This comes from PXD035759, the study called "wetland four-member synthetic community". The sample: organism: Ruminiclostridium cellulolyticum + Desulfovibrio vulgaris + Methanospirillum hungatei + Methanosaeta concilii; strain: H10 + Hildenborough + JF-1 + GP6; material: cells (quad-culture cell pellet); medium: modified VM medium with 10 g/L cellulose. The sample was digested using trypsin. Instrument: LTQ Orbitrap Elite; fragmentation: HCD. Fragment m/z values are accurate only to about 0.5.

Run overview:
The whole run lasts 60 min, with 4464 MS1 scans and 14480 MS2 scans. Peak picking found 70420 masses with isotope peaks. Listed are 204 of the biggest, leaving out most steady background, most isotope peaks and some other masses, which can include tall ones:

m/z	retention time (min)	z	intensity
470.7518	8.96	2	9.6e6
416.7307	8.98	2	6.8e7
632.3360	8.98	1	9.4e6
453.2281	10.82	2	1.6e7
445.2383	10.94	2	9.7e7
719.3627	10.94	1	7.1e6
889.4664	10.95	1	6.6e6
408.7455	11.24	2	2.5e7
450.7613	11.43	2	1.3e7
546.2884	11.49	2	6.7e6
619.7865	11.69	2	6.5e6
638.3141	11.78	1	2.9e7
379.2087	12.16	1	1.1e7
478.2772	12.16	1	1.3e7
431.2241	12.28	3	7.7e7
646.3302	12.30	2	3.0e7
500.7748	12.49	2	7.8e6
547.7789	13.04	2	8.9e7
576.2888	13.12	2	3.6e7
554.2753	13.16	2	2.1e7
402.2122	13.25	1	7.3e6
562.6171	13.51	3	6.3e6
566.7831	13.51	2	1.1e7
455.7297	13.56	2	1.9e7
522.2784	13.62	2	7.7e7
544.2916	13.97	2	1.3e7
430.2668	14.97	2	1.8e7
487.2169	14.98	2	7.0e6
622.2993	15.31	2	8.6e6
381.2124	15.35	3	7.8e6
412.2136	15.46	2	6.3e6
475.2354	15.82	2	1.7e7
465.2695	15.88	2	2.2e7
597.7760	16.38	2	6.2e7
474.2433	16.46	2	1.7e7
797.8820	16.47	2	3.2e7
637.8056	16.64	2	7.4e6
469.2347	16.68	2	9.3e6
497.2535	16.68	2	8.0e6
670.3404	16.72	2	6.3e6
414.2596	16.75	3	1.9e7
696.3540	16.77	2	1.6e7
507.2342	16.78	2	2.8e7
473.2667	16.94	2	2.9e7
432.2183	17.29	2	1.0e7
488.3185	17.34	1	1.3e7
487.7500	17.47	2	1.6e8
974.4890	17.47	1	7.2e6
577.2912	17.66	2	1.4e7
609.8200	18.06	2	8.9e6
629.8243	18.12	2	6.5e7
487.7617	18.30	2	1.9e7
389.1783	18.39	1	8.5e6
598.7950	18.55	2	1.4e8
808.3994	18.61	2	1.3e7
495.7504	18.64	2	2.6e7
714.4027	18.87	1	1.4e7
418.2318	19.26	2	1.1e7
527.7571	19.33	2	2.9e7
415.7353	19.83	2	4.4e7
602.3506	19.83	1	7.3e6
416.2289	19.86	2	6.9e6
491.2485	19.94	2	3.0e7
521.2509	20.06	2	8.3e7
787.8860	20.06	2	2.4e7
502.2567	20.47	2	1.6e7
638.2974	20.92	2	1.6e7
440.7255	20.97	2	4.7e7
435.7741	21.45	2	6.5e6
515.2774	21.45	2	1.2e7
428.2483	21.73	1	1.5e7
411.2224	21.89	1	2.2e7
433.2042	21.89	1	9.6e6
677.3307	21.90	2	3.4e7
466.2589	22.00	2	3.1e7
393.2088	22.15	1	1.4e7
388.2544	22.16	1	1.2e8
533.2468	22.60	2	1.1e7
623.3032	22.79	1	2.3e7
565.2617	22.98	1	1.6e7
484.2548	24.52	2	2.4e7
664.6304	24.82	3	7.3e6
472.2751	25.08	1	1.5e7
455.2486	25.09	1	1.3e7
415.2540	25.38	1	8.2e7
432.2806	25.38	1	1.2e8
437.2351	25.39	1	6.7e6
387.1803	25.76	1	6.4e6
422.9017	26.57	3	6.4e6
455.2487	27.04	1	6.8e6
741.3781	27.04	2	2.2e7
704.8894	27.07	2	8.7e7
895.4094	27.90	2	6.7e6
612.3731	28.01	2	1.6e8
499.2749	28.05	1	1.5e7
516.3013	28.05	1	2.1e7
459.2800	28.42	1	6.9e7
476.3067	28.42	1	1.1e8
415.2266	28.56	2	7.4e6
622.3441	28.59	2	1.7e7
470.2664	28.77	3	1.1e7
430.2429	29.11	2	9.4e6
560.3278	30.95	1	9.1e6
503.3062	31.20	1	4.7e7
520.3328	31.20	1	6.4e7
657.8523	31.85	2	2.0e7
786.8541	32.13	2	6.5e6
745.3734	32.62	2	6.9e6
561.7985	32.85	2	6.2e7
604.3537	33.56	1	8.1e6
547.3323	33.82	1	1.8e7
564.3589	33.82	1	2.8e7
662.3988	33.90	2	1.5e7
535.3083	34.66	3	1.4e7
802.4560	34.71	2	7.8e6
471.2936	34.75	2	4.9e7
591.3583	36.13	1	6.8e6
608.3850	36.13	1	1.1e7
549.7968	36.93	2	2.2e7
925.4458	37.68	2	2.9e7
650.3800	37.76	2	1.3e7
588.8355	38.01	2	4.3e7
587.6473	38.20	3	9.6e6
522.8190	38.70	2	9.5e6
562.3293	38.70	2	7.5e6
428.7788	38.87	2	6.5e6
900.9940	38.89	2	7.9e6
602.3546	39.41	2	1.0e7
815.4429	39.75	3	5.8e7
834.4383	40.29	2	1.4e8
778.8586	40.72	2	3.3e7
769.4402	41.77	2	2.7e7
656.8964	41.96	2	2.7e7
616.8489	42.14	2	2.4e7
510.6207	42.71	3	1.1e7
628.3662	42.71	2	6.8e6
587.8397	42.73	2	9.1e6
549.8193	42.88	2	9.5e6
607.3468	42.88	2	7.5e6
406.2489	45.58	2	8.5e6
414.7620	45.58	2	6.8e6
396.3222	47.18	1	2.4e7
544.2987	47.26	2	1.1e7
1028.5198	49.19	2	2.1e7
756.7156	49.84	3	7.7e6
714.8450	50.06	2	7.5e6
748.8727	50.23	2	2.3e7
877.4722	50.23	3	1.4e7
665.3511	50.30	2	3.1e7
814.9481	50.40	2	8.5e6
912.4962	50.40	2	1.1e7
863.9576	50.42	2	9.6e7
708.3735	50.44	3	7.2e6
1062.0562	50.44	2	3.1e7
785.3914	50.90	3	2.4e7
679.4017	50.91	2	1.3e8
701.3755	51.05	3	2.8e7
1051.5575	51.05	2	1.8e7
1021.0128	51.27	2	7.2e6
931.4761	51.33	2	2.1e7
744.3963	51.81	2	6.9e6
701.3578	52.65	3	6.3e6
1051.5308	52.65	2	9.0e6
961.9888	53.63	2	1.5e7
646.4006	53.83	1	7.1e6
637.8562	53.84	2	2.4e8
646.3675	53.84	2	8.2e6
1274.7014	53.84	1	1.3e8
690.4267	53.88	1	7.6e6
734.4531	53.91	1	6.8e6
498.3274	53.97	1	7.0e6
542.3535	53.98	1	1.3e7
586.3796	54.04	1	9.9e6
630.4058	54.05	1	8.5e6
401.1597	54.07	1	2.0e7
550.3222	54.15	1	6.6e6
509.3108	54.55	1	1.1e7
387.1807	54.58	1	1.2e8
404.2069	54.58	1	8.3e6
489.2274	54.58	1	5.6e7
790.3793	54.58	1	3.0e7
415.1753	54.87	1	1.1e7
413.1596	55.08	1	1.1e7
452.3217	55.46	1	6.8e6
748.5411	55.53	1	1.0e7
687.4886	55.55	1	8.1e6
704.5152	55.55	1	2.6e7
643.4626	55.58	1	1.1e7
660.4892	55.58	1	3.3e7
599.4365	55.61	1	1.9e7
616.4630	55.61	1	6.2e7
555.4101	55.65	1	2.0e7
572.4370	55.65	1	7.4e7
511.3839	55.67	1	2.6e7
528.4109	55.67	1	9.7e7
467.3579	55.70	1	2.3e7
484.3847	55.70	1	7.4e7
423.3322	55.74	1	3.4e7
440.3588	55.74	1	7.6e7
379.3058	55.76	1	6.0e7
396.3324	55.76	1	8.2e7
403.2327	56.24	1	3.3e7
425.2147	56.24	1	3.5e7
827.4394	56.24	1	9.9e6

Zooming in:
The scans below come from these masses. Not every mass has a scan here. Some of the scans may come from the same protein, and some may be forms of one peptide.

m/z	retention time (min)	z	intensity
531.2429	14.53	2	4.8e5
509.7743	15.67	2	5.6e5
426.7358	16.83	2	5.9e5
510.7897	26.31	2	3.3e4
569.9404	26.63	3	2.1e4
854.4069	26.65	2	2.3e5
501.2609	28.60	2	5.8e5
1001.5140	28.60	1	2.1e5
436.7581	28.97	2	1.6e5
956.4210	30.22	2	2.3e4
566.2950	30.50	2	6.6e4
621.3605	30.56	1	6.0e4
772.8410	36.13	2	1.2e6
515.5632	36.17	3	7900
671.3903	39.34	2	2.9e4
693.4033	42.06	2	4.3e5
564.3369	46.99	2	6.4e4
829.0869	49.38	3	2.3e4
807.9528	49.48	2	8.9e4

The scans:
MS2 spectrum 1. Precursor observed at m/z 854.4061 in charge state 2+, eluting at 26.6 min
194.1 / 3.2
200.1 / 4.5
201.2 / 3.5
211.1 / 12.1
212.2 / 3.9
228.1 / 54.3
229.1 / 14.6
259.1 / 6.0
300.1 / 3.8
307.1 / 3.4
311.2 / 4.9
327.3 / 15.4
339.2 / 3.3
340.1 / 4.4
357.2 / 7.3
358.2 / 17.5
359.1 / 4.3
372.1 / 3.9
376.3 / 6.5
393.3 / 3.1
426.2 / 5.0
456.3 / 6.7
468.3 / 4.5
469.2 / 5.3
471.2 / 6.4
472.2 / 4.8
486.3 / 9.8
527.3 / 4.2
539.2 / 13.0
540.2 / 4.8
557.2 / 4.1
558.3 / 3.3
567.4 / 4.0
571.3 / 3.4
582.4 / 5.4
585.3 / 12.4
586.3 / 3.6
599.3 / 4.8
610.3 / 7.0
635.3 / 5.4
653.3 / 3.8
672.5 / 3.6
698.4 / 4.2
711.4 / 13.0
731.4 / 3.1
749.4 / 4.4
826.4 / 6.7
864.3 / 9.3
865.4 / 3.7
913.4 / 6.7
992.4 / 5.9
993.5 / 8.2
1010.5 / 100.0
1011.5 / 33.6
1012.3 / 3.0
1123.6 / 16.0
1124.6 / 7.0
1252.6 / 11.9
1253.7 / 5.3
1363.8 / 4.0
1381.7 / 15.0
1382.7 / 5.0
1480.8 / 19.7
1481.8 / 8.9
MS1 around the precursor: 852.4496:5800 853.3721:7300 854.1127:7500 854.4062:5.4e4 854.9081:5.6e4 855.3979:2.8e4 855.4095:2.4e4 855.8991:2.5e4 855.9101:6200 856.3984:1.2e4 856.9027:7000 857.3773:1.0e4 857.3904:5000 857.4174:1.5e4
First choice: VQVEEIPSDTAYNDK (confident)
Matched peaks: y3 +NDK = 376.3; y4 +Y = 539.2; y5 +A = 610.3; y6 +T = 711.4; y7 +D = 826.4; y8 +S = 913.4; y9 +P = 1010.5; y10 +I = 1123.6; y11 +E = 1252.6; y12 +E = 1381.7; y13 +V = 1480.8; b2 +VQ = 228.1; b3 +V = 327.3; b4 +E = 456.3; b5 +E = 585.3; b6 +I = 698.4; y3-H2O = 358.2; y9-H2O = 992.4; y9-NH3 = 993.5; b2-NH3 = 211.1; b5-H2O = 567.4; b8-H2O = 864.3; a2 = 200.1; y3-H2O M+1 = 359.1; y4 M+1 = 540.2; b5 M+1 = 586.3; y9 M+1 = 1011.5; y10 M+1 = 1124.6; y11 M+1 = 1253.7; y12 M+1 = 1382.7; y13 M+1 = 1481.8

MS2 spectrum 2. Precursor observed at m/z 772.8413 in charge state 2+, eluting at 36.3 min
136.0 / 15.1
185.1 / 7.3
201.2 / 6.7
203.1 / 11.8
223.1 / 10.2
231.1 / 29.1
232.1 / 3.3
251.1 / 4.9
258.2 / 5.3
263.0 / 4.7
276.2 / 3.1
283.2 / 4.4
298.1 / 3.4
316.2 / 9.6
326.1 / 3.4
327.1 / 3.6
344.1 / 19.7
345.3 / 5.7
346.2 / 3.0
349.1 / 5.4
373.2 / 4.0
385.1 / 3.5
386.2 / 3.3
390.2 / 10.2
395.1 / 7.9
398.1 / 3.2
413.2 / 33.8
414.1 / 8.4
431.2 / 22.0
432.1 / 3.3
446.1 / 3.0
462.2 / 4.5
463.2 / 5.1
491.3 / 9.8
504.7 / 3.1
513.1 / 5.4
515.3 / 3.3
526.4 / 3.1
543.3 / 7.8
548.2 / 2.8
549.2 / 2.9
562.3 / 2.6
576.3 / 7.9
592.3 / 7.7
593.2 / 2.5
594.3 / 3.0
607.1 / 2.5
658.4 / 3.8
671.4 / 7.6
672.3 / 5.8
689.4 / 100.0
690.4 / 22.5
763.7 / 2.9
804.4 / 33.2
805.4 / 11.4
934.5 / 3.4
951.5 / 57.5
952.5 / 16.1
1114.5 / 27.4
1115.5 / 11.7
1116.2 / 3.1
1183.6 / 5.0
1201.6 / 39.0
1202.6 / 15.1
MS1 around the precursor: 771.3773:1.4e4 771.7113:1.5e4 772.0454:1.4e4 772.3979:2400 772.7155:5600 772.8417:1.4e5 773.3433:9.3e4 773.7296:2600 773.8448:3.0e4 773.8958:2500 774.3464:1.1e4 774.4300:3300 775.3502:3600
First choice: DDLSYFDPTTNEK (confident)
Matched peaks: y2 +EK = 276.2; y3 +N = 390.2; y4 +T = 491.3; y5 +T = 592.3; y6 +P = 689.4; y7 +D = 804.4; y8 +F = 951.5; y9 +Y = 1114.5; y10 +S = 1201.6; b2 +DD = 231.1; b3 +L = 344.1; b4 +S = 431.2; b5 +Y = 594.3; y2-H2O = 258.2; y3-NH3 = 373.2; y6-H2O = 671.4; y8-NH3 = 934.5; y10-H2O = 1183.6; b3-H2O = 326.1; b4-H2O = 413.2; b5-H2O = 576.3; a2 = 203.1; a3 = 316.2; Y immonium = 136.0; b4-H2O M+1 = 414.1; b4 M+1 = 432.1; y5 M+1 = 593.2; y6 M+1 = 690.4; y7 M+1 = 805.4; y8 M+1 = 952.5; y9 M+1 = 1115.5; y10 M+1 = 1202.6

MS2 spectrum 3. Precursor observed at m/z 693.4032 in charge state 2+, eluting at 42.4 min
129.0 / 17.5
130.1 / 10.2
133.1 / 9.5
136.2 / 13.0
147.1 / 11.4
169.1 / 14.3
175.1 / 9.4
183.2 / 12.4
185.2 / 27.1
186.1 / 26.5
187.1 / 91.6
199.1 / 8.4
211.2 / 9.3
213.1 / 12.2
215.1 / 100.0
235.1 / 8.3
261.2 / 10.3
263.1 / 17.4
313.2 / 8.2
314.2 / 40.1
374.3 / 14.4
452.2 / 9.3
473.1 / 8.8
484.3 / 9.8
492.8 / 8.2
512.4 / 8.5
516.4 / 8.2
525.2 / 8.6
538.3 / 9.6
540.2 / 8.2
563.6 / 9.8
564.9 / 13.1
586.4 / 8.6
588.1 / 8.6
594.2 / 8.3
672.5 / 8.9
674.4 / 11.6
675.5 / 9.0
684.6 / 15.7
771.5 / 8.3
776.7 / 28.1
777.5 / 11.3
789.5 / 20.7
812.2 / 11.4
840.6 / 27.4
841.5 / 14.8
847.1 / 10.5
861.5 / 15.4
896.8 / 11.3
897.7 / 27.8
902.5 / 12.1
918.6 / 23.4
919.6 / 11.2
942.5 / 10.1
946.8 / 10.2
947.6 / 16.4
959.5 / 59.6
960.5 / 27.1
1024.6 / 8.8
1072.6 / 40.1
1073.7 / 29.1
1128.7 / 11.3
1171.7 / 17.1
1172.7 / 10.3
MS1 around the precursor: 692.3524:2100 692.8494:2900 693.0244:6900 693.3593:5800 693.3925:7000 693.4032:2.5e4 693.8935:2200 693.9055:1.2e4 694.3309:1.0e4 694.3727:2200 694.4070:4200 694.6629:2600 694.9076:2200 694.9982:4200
First choice: TLVIGLDNSVLNK (confident)
Matched peaks: y1 +K = 147.1; y2 +N = 261.2; y3 +L = 374.3; y6 +NSV = 674.4; y7 +D = 789.5; y8 +L = 902.5; y9 +G = 959.5; y10 +I = 1072.6; y11 +V = 1171.7; y11²⁺ = 586.4; b2 +TL = 215.1; b3 +V = 314.2; b5 +IG = 484.3; y1-H2O = 129.0; a2 = 187.1; prec-H2O²⁺ = 684.6; y9 M+1 = 960.5; y10 M+1 = 1073.7; y11 M+1 = 1172.7

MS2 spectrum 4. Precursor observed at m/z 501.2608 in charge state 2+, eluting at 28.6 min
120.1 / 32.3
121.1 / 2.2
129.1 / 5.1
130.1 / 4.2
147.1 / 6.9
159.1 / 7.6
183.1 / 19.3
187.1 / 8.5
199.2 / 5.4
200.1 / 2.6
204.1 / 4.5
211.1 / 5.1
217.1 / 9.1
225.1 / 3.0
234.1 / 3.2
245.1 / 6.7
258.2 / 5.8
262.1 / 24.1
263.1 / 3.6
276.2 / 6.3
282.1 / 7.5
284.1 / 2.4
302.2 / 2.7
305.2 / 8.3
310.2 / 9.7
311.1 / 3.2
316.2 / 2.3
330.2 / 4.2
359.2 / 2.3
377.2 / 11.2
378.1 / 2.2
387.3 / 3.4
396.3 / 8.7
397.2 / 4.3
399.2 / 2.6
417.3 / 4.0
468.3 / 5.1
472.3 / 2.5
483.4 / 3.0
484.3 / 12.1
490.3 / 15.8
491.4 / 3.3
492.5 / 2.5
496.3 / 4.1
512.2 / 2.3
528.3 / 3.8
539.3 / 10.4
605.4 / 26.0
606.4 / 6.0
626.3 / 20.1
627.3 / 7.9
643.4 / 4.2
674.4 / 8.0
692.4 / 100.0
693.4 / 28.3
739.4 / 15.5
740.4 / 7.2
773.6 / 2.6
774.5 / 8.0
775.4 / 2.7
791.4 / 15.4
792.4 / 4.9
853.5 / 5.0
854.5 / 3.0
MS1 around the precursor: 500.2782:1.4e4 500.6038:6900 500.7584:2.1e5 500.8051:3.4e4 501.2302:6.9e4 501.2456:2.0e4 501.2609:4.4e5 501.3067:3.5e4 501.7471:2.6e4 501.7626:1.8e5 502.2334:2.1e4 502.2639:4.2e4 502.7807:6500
First choice: [Gln->pyro-Glu]-QVVSDLTEK (confident)
Matched peaks: y1 +K = 147.1; y2 +E = 276.2; y3 +T = 377.2; y4 +L = 490.3; y5 +D = 605.4; y6 +S = 692.4; y7 +V = 791.4; y7²⁺ = 396.3; b2 +[Gln->pyro-Glu]-QV = 211.1; b3 +V = 310.2; b4 +S = 397.2; b5 +D = 512.2; y1-H2O = 129.1; y2-H2O = 258.2; y3-H2O = 359.2; y4-H2O = 472.3; y6-H2O = 674.4; y7-NH3 = 774.5; a2 = 183.1; a3 = 282.1; y3 M+1 = 378.1; y4 M+1 = 491.4; y5 M+1 = 606.4; y6 M+1 = 693.4; y7-NH3 M+1 = 775.4; y7 M+1 = 792.4

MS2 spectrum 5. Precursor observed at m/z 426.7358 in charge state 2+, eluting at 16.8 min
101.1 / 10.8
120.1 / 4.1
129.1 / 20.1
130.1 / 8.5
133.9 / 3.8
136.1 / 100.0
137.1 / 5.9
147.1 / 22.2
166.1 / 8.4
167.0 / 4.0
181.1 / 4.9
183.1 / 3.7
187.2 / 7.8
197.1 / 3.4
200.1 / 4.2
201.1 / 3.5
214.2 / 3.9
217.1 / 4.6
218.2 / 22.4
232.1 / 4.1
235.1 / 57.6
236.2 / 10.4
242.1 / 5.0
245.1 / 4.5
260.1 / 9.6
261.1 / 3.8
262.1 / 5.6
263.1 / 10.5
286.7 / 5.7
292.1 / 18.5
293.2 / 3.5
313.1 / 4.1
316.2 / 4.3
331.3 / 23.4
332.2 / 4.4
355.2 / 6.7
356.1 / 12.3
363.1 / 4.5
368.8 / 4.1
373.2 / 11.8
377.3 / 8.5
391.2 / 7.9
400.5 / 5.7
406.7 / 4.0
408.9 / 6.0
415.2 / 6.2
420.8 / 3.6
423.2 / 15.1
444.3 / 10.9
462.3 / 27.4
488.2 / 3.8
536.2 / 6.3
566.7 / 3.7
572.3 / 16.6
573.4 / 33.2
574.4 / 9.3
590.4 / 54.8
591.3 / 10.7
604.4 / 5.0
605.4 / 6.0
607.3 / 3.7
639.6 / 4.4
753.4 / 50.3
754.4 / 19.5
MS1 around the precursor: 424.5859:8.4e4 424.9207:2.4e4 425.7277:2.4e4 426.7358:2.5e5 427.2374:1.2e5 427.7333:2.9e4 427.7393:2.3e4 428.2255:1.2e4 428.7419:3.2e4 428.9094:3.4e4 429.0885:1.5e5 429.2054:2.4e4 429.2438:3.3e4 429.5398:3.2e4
First choice: VYQMLAK (confident)
Matched peaks: y1 +K = 147.1; y2 +A = 218.2; y3 +L = 331.3; y4 +M = 462.3; y5 +Q = 590.4; y6 +Y = 753.4; y6²⁺ = 377.3; b2 +VY = 263.1; b3 +Q = 391.2; y1-H2O = 129.1; y4-H2O = 444.3; y5-H2O = 572.3; y5-NH3 = 573.4; b2-H2O = 245.1; b3-H2O = 373.2; a2 = 235.1; Y immonium = 136.1; y5-NH3 M+1 = 574.4; y5 M+1 = 591.3; y6 M+1 = 754.4

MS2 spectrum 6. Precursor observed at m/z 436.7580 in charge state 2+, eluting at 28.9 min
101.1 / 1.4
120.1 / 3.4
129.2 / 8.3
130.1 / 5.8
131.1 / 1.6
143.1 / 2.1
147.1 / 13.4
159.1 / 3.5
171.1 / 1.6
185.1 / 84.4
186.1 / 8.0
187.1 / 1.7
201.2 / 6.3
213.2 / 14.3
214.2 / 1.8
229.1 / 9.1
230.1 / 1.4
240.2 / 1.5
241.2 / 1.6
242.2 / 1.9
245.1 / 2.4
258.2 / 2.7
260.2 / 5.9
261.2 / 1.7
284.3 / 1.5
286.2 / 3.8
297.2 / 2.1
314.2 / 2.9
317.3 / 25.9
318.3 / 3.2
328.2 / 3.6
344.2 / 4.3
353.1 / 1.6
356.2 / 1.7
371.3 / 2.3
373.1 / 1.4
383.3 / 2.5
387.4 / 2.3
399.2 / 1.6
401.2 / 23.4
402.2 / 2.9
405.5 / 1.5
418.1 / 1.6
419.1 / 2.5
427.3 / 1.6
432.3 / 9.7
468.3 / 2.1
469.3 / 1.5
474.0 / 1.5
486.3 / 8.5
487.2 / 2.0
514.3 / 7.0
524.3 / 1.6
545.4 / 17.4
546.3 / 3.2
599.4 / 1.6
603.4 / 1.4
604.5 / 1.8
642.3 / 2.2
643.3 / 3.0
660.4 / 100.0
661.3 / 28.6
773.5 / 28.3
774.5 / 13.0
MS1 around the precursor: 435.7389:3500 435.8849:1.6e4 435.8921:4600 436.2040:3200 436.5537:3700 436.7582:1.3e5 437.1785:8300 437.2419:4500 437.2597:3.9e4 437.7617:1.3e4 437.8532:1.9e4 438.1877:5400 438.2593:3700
First choice: VIDLDGIK (confident)
Matched peaks: y1 +K = 147.1; y2 +I = 260.2; y3 +G = 317.3; y4 +D = 432.3; y5 +L = 545.4; y6 +D = 660.4; y7 +I = 773.5; y7²⁺ = 387.4; b2 +VI = 213.2; b3 +D = 328.2; y1-H2O = 129.2; y6-H2O = 642.3; y6-NH3 = 643.3; a2 = 185.1; y5 M+1 = 546.3; y6 M+1 = 661.3; y7 M+1 = 774.5

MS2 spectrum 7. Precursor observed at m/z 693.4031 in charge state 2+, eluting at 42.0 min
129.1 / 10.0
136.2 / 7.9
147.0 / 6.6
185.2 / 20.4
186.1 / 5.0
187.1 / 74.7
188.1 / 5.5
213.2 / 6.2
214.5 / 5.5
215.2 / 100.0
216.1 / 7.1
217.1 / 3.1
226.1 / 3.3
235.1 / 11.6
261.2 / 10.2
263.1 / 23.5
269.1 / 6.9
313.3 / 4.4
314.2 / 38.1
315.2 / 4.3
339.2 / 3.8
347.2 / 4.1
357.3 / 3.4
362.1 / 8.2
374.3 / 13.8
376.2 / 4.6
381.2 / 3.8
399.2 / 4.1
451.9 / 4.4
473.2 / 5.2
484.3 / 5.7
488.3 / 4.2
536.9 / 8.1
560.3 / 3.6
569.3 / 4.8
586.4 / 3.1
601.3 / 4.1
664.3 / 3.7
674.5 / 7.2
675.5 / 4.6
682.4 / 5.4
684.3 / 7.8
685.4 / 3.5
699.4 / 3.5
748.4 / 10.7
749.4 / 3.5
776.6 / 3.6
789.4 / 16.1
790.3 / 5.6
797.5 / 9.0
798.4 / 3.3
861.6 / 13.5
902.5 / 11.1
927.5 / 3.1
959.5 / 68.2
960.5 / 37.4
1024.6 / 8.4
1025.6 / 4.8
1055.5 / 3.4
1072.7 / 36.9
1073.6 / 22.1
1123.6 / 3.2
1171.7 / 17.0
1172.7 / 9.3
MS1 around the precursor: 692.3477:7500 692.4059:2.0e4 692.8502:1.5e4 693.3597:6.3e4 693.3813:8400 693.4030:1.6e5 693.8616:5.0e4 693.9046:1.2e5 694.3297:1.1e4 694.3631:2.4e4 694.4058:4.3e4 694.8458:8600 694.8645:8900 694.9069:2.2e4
Same precursor as scan 3 and at about the same time. Shared peaks include scan 3's y3, y6, y7, y8, y9, y10, y11 and y11²⁺.
First choice: TLVIGLDNSVLNK (confident)
Matched peaks: y1 +K = 147.0; y2 +N = 261.2; y3 +L = 374.3; y5 +SV = 560.3; y6 +N = 674.5; y7 +D = 789.4; y8 +L = 902.5; y8²⁺ = 451.9; y9 +G = 959.5; y10 +I = 1072.7; y10²⁺ = 536.9; y11 +V = 1171.7; y11²⁺ = 586.4; b2 +TL = 215.2; b3 +V = 314.2; b5 +IG = 484.3; y1-H2O = 129.1; y3-NH3 = 357.3; y10-NH3 = 1055.5; a2 = 187.1; y7 M+1 = 790.3; y9 M+1 = 960.5; y10 M+1 = 1073.6; y11 M+1 = 1172.7

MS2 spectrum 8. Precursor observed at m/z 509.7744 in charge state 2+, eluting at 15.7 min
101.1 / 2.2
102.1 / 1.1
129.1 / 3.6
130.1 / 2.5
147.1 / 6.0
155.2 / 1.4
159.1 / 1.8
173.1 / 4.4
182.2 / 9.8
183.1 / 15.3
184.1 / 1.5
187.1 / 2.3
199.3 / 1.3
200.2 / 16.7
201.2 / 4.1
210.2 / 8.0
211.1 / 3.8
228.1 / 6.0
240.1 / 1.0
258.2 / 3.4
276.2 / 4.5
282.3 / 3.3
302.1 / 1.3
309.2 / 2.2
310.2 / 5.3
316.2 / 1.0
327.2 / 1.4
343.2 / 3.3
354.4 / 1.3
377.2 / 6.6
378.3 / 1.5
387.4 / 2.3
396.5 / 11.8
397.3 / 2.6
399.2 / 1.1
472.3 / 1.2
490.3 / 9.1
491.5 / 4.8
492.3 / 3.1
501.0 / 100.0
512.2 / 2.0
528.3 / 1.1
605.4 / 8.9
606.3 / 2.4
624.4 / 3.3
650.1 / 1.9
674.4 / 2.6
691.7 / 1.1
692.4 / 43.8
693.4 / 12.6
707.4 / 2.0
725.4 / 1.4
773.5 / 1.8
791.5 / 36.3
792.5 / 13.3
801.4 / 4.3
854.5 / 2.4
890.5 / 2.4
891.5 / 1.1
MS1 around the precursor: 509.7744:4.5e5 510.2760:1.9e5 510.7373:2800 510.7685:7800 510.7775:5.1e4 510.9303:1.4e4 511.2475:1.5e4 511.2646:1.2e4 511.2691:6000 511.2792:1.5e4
Against scan 4, the neutral mass is about 17.03 Da heavier. The peaks in common include that scan's y1, y2, y3, y4, y5, y6, y7 and y7²⁺. Shifted by that mass: scan 4's b2 to 228.1.
First choice: QVVSDLTEK (confident)
Matched peaks: y1 +K = 147.1; y2 +E = 276.2; y3 +T = 377.2; y4 +L = 490.3; y5 +D = 605.4; y6 +S = 692.4; y7 +V = 791.5; y7²⁺ = 396.5; y8 +V = 890.5; b2 +QV = 228.1; y1-H2O = 129.1; y2-H2O = 258.2; y6-H2O = 674.4; b2-H2O = 210.2; b3-H2O = 309.2; b3-NH3 = 310.2; b5-NH3 = 512.2; b6-H2O = 624.4; b8-H2O = 854.5; a1 = 101.1; a2 = 200.2; prec-H2O²⁺ = 501.0; y3 M+1 = 378.3; y5 M+1 = 606.3; y6 M+1 = 693.4; y7 M+1 = 792.5; y8 M+1 = 891.5

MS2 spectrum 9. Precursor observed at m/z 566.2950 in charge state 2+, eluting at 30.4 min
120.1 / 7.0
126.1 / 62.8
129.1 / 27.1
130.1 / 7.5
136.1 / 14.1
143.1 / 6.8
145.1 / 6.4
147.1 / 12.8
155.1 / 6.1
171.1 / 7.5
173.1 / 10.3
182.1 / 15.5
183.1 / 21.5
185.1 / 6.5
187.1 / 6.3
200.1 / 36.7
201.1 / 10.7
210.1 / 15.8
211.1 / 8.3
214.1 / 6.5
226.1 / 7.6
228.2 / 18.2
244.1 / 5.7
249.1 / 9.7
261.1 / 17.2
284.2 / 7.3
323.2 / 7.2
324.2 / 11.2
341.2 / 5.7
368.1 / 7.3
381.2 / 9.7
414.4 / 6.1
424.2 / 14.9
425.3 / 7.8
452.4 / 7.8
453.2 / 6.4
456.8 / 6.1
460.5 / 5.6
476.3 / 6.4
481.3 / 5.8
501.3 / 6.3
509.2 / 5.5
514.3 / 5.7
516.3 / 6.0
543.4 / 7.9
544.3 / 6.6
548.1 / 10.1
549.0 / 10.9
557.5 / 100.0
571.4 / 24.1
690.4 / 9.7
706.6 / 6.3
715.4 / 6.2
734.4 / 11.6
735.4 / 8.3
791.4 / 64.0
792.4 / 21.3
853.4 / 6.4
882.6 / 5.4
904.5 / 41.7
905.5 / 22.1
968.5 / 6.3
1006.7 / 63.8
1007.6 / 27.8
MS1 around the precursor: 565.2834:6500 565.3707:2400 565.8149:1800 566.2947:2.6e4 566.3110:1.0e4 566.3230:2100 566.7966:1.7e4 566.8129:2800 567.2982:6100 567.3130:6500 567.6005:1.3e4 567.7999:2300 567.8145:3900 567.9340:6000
First choice: QVIGYFYNK (confident)
Matched peaks: y1 +K = 147.1; y2 +N = 261.1; y3 +Y = 424.2; y4 +F = 571.4; y5 +Y = 734.4; y6 +G = 791.4; y7 +I = 904.5; b2 +QV = 228.2; b3 +I = 341.2; y1-H2O = 129.1; y2-NH3 = 244.1; b2-H2O = 210.1; b3-H2O = 323.2; b3-NH3 = 324.2; b4-NH3 = 381.2; b5-H2O = 543.4; b6-H2O = 690.4; b7-H2O = 853.4; b8-NH3 = 968.5; a2 = 200.1; prec-H2O²⁺ = 557.5; F immonium = 120.1; Y immonium = 136.1; y6 M+1 = 792.4; y7 M+1 = 905.5

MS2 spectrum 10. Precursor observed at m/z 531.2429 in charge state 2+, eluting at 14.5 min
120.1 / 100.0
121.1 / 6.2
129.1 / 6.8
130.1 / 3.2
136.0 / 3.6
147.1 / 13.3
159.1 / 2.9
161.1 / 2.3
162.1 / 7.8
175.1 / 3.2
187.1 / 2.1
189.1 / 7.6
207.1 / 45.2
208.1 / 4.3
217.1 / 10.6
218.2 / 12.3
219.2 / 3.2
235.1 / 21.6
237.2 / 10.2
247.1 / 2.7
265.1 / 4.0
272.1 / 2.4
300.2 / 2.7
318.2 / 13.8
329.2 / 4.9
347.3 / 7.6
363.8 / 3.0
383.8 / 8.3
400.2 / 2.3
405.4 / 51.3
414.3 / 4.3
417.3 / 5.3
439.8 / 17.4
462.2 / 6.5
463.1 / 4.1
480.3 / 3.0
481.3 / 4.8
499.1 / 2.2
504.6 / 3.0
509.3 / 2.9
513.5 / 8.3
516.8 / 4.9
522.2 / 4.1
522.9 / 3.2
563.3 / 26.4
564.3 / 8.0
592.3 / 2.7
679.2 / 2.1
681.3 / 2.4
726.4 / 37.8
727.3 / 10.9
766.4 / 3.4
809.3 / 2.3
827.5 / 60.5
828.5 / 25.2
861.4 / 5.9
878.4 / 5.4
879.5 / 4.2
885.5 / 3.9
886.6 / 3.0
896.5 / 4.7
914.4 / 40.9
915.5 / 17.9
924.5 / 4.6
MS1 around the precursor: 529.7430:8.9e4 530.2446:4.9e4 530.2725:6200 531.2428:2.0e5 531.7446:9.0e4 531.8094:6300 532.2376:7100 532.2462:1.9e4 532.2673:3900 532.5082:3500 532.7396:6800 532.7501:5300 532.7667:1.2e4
First choice: FSTYTDEAK (confident)
Matched peaks: y1 +K = 147.1; y2 +A = 218.2; y3 +E = 347.3; y4 +D = 462.2; y5 +T = 563.3; y6 +Y = 726.4; y7 +T = 827.5; y8 +S = 914.4; b2 +FS = 235.1; y1-H2O = 129.1; y3-H2O = 329.2; y7-H2O = 809.3; y7-H2O²⁺ = 405.4; y8-H2O = 896.5; b2-H2O = 217.1; b3-H2O = 318.2; b4-H2O = 481.3; a2 = 207.1; prec-H2O²⁺ = 522.2; Y immonium = 136.0; y5 M+1 = 564.3; y6 M+1 = 727.3; y7 M+1 = 828.5

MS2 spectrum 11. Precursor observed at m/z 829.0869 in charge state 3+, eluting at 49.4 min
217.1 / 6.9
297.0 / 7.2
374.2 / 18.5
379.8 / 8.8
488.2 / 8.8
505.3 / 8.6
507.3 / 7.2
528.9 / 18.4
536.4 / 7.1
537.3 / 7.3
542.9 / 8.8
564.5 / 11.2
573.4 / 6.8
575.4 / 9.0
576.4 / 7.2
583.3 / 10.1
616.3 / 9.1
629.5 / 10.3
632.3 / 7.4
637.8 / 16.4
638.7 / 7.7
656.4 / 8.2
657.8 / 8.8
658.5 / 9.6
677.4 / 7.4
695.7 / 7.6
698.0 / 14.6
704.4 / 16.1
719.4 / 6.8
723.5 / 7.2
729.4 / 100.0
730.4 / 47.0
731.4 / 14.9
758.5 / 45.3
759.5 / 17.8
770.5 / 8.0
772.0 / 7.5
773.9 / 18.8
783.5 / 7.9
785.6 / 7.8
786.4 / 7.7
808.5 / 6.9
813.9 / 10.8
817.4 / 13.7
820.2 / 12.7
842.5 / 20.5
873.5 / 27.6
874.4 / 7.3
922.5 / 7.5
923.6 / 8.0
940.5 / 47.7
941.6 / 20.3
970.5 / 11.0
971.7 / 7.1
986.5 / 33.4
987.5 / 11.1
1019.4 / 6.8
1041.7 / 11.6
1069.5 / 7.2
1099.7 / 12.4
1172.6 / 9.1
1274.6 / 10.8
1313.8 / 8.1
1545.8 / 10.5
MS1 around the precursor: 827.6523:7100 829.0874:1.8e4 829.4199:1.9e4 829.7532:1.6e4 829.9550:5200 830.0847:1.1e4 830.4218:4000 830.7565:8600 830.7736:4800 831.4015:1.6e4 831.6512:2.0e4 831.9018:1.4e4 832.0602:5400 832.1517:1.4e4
First choice: GIDTTKNPIPFEMAQIPGPEMAK (confident)
Matched peaks: y5 = 575.4; y6 +G = 632.3; y7 +P = 729.4; y8 +I = 842.5; y9 +Q = 970.5; y11 +MA = 1172.6; y14 +PFE = 1545.8; y14²⁺ = 773.9; b5 = 488.2; b6 +K = 616.3; b9 +NPI = 940.5; b12 +PFE = 1313.8; b12²⁺ = 657.8; b14²⁺ +MA = 758.5; b9-H2O = 922.5; b9-NH3 = 923.6; b15-NH3²⁺ or b15-H2O²⁺ = 813.9; y10 or y19-NH3²⁺ = 1041.7; b9 M+1 = 941.6; y9 M+1 = 971.7

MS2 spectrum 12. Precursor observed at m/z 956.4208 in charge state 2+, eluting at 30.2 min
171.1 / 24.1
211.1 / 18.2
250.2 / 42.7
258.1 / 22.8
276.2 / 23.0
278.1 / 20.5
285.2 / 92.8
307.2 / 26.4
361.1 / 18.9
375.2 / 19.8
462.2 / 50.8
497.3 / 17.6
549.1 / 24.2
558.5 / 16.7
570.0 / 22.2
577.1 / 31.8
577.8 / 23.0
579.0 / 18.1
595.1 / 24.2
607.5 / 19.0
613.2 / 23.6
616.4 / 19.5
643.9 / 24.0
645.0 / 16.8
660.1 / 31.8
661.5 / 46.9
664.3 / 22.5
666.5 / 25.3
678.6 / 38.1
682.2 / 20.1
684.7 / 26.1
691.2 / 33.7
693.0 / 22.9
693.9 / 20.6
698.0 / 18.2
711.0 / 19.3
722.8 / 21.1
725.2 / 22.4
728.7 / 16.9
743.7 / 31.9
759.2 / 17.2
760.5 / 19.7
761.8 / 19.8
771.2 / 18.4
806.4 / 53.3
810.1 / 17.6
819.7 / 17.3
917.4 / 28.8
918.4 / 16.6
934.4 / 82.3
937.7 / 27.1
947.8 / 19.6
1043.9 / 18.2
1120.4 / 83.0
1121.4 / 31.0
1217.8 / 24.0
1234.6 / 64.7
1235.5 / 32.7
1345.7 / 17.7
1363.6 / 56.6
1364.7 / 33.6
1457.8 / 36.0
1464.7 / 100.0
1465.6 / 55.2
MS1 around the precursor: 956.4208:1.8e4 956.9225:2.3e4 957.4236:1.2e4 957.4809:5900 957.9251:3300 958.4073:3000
First choice: GINYTENWQDNDSVEK (confident)
Matched peaks: y2 +EK = 276.2; y3 +V = 375.2; y4 +S = 462.2; y5 +D = 577.1; y6 +N = 691.2; y7 +D = 806.4; y8 +Q = 934.4; y9 +W = 1120.4; y10 +N = 1234.6; y11 +E = 1363.6; y12 +T = 1464.7; b2 +GI = 171.1; b3 +N = 285.2; b5 +YT = 549.1; b6 +E = 678.6; y2-H2O = 258.1; y8-NH3 = 917.4; y11-H2O = 1345.7; prec-H2O²⁺ = 947.8; y8-NH3 M+1 = 918.4; y9 M+1 = 1121.4; y10 M+1 = 1235.5; y11 M+1 = 1364.7; y12 M+1 = 1465.6

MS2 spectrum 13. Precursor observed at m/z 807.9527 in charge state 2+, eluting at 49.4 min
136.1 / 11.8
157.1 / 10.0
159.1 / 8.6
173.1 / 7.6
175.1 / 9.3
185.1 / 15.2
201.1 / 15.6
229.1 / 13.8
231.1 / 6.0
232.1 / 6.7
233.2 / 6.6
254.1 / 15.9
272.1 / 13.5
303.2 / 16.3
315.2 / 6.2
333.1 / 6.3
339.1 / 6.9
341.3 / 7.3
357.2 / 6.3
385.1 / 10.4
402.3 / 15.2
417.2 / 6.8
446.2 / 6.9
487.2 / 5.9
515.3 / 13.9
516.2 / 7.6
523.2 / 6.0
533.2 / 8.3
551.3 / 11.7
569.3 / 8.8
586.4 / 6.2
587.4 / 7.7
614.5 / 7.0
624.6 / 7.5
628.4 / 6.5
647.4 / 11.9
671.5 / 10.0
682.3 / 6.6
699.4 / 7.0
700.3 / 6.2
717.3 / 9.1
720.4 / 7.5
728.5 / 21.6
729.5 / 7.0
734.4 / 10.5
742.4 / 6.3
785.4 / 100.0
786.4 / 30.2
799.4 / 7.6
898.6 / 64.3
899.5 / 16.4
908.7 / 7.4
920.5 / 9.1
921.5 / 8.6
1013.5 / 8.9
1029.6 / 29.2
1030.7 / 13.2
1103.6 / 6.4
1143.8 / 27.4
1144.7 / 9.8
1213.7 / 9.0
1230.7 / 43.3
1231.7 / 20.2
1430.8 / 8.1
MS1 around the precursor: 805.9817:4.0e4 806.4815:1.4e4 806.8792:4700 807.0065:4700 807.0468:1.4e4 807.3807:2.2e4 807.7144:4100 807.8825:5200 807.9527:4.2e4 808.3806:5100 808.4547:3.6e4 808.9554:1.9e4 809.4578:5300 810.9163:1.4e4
First choice: IASLSNMLGGGVLVQR (confident)
Matched peaks: y1 +R = 175.1; y2 +Q = 303.2; y3 +V = 402.3; y4 +L = 515.3; y5 +V = 614.5; y6 +G = 671.5; y7 +G = 728.5; y8 +G = 785.4; y9 +L = 898.6; y10 +M = 1029.6; y11 +N = 1143.8; y12 +S = 1230.7; y14 +SL = 1430.8; b2 +IA = 185.1; b3 +S = 272.1; b6 +LSN = 586.4; b7 +M = 717.3; b13 = 1213.7; y15-H2O²⁺ = 742.4; b3-H2O = 254.1; b6-NH3 = 569.3; b7-H2O = 699.4; a4 = 357.2; a2 or y1-H2O = 157.1; b4 or y3-NH3 = 385.1; y7 M+1 = 729.5; y8 M+1 = 786.4; y9 M+1 = 899.5; y10 M+1 = 1030.7; y11 M+1 = 1144.7; y12 M+1 = 1231.7

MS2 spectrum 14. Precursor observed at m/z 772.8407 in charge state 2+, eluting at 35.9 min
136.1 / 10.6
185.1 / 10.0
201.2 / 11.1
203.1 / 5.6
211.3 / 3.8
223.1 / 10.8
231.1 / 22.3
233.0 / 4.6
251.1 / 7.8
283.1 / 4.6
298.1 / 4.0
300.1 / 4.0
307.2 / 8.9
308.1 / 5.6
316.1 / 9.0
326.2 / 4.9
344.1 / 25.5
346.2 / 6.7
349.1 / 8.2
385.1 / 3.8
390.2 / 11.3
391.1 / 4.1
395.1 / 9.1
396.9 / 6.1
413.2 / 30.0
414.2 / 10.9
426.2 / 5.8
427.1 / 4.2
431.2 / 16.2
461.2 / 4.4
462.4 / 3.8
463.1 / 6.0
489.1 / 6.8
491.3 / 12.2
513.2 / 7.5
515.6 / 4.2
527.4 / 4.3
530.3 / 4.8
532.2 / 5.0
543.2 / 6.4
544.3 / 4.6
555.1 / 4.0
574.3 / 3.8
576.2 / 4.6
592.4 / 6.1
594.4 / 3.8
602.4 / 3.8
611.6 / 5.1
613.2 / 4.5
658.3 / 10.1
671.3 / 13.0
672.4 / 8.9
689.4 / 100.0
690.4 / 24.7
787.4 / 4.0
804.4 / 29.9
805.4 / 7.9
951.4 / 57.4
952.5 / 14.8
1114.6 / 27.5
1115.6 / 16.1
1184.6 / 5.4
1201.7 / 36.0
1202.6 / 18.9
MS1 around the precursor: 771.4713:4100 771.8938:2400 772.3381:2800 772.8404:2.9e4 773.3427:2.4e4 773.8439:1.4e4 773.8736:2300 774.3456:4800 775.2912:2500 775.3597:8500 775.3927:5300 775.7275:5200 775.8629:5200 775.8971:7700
Same precursor as scan 2 and at about the same time. Shared peaks include scan 2's y3, y4, y5, y6, y7, y8, y9 and y10.
First choice: DDLSYFDPTTNEK (confident)
Matched peaks: y3 +NEK = 390.2; y4 +T = 491.3; y5 +T = 592.4; y6 +P = 689.4; y7 +D = 804.4; y8 +F = 951.4; y9 +Y = 1114.6; y10 +S = 1201.7; b2 +DD = 231.1; b3 +L = 344.1; b4 +S = 431.2; b5 +Y = 594.4; y5-H2O = 574.3; y6-H2O = 671.3; y7-NH3 = 787.4; y10-NH3 = 1184.6; b3-H2O = 326.2; b4-H2O = 413.2; b5-H2O = 576.2; a2 = 203.1; a3 = 316.1; Y immonium = 136.1; y3 M+1 = 391.1; b4-H2O M+1 = 414.2; y6 M+1 = 690.4; y7 M+1 = 805.4; y8 M+1 = 952.5; y9 M+1 = 1115.6; y10 M+1 = 1202.6

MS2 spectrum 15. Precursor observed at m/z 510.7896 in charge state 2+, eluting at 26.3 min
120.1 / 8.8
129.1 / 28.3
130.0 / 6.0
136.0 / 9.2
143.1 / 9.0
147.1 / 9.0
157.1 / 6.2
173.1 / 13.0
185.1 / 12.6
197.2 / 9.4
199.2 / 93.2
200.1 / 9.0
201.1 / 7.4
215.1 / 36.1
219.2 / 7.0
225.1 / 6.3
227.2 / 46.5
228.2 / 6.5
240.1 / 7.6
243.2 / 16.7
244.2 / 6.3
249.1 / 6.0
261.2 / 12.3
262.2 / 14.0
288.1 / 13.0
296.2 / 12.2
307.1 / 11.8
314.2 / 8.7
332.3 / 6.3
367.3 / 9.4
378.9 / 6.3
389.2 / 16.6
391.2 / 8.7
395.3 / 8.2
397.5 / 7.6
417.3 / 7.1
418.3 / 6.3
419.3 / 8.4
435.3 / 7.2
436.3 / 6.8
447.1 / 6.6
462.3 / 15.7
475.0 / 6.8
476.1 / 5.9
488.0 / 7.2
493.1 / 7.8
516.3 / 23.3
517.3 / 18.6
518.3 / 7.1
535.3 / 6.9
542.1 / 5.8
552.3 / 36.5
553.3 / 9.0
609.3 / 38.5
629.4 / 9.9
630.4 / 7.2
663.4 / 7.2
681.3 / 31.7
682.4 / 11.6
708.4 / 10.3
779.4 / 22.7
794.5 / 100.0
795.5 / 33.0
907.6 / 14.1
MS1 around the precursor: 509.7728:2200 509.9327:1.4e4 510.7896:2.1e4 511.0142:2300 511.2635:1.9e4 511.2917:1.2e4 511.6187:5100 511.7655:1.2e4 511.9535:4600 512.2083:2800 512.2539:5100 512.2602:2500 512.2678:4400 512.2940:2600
First choice: LLLEYGANK (confident)
Matched peaks: y1 +K = 147.1; y2 +N = 261.2; y3 +A = 332.3; y4 +G = 389.2; y5 +Y = 552.3; y6 +E = 681.3; y7 +L = 794.5; y8 +L = 907.6; b2 +LL = 227.2; y1-H2O = 129.1; y2-H2O = 243.2; y3-H2O = 314.2; y5-NH3 = 535.3; y6-H2O = 663.4; a2 = 199.2; Y immonium = 136.0; y5 M+1 = 553.3; y6 M+1 = 682.4; y7 M+1 = 795.5

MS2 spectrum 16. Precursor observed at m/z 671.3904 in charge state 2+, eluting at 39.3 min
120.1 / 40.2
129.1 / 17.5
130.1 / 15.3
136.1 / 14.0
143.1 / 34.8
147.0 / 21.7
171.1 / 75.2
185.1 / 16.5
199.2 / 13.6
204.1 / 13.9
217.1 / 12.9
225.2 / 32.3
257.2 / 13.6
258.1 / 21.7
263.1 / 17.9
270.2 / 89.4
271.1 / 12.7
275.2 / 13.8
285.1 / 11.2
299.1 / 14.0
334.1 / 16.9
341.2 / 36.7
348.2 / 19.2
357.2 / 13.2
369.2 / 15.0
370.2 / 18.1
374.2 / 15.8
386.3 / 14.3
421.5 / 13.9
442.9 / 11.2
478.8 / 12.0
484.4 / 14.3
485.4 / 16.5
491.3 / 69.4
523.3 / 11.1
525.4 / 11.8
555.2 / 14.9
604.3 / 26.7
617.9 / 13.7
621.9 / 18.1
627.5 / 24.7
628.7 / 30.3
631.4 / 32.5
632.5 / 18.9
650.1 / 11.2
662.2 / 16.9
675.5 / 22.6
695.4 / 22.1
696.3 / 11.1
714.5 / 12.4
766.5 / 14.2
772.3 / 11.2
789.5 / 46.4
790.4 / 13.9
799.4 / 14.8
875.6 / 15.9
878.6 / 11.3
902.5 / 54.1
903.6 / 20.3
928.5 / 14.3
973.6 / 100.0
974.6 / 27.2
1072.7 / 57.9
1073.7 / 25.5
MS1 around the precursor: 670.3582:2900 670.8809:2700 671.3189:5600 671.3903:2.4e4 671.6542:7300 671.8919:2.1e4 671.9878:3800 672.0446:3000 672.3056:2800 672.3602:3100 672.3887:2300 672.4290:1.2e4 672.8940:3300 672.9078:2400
First choice: GLVVALNAISEQK (confident)
Matched peaks: y1 +K = 147.0; y2 +Q = 275.2; y4 +SE = 491.3; y5 +I = 604.3; y6 +A = 675.5; y7 +N = 789.5; y8 +L = 902.5; y9 +A = 973.6; y10 +V = 1072.7; b2 +GL = 171.1; b3 +V = 270.2; b4 +V = 369.2; y2-H2O = 257.2; y2-NH3 = 258.1; a2 = 143.1; a6 = 525.4; y3-H2O or y7-H2O²⁺ = 386.3; y7 M+1 = 790.4; y8 M+1 = 903.6; y9 M+1 = 974.6; y10 M+1 = 1073.7

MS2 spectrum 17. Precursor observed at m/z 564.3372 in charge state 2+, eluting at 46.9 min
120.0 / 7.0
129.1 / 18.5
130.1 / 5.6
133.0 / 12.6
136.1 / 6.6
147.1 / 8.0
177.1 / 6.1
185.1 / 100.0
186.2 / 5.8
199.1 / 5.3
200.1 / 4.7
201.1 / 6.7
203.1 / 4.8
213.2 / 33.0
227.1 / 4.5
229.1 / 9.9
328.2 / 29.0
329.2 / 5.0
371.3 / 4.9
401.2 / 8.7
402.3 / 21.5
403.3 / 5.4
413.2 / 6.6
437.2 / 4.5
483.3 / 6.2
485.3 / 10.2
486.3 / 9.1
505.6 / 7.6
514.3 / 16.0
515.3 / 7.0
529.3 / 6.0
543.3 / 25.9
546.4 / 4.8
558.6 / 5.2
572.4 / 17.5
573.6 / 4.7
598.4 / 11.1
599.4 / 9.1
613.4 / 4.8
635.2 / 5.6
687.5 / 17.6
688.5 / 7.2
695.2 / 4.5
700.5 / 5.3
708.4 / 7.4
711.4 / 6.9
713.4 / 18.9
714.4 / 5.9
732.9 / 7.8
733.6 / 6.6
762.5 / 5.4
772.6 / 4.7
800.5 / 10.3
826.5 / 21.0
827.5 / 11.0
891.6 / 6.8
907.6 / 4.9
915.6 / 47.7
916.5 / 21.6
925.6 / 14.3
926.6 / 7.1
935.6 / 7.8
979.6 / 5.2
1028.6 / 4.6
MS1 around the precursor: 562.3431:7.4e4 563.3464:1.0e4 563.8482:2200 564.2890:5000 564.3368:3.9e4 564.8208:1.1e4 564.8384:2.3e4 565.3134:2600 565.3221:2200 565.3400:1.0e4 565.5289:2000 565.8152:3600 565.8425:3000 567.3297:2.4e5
Relative to scan 6, this peptide measures about 255.16 Da heavier. Recurring here: that scan's b2 and b3. Moved by the same mass: scan 6's y1 to 402.3 (y4 here), y3 to 572.4 (y6 here), y4 to 687.5 (y7 here), y5 to 800.5 (y8 here), y6 to 915.6 (y9 here).
First choice: VIDLDGIKALA (confident)
Matched peaks: y2 +LA = 203.1; y4 +KA = 402.3; y6 +GI = 572.4; y7 +D = 687.5; y8 +L = 800.5; y9 +D = 915.6; y10 +I = 1028.6; b2 +VI = 213.2; b3 +D = 328.2; b6 +LDG = 613.4; b9 +IKA = 925.6; b7-H2O = 708.4; b9-H2O = 907.6; a4 = 413.2; a2 or y2-H2O = 185.1; y4 M+1 = 403.3; y6 M+1 = 573.6; y7 M+1 = 688.5; y9 M+1 = 916.5; b9 M+1 = 926.6

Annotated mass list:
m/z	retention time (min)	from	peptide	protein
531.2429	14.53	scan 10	FSTYTDEAK	FAD dependent oxidoreductase (B8I1F9)
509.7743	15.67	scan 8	QVVSDLTEK	rplJ
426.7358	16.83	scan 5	VYQMLAK	glyQS
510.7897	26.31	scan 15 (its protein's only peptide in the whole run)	LLLEYGANK	Ankyrin (B8I220) (rests on one peptide)
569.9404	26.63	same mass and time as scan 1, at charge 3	VQVEEIPSDTAYNDK	Extracellular solute-binding protein family 1 (B8I0X9)
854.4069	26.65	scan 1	VQVEEIPSDTAYNDK	Extracellular solute-binding protein family 1 (B8I0X9)
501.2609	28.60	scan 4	[Gln->pyro-Glu]-QVVSDLTEK	rplJ
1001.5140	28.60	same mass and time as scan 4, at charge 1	[Gln->pyro-Glu]-QVVSDLTEK	rplJ
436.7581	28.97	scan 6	VIDLDGIK	rplJ
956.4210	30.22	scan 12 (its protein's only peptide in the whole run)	GINYTENWQDNDSVEK	non-specific serine/threonine protein kinase (B8I261) (rests on one peptide)
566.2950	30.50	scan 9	QVIGYFYNK	Extracellular solute-binding protein family 1 (B8I0X9)
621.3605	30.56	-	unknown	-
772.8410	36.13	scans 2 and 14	DDLSYFDPTTNEK	glyQS
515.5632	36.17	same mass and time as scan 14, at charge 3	DDLSYFDPTTNEK	glyQS
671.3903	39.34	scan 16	GLVVALNAISEQK	rplJ
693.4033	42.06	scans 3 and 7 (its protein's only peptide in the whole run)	TLVIGLDNSVLNK	FAD-dependent pyridine nucleotide-disulphide oxidoreductase (B8I5S8) (rests on one peptide)
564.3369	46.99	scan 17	VIDLDGIKALA	rplJ
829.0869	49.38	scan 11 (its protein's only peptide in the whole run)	GIDTTKNPIPFEMAQIPGPEMAK	cdhB (rests on one peptide)
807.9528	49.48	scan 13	IASLSNMLGGGVLVQR	FAD dependent oxidoreductase (B8I1F9)

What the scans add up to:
- Scans 1 and 9: 2 peptides of Extracellular solute-binding protein family 1 (Ccel_3246, B8I0X9). These scans cover residues 83-97 and 166-174 of its 443 residues.
- Scans 2, 5 and 14: 2 peptides of Glycine--tRNA ligase (glyQS, B8I2Z6). These scans cover residues 311-323 and 388-394 of its 462 residues.
- Scans 4, 6, 8, 16 and 17: 4 peptides of Large ribosomal subunit protein uL10 (rplJ, B8I5N0). These scans cover residues 12-20, 118-128 and 161-173 of its 176 residues.
- Scans 10 and 13: 2 peptides of FAD dependent oxidoreductase (Ccel_1403, B8I1F9). These scans cover residues 120-128 and 328-343 of its 466 residues.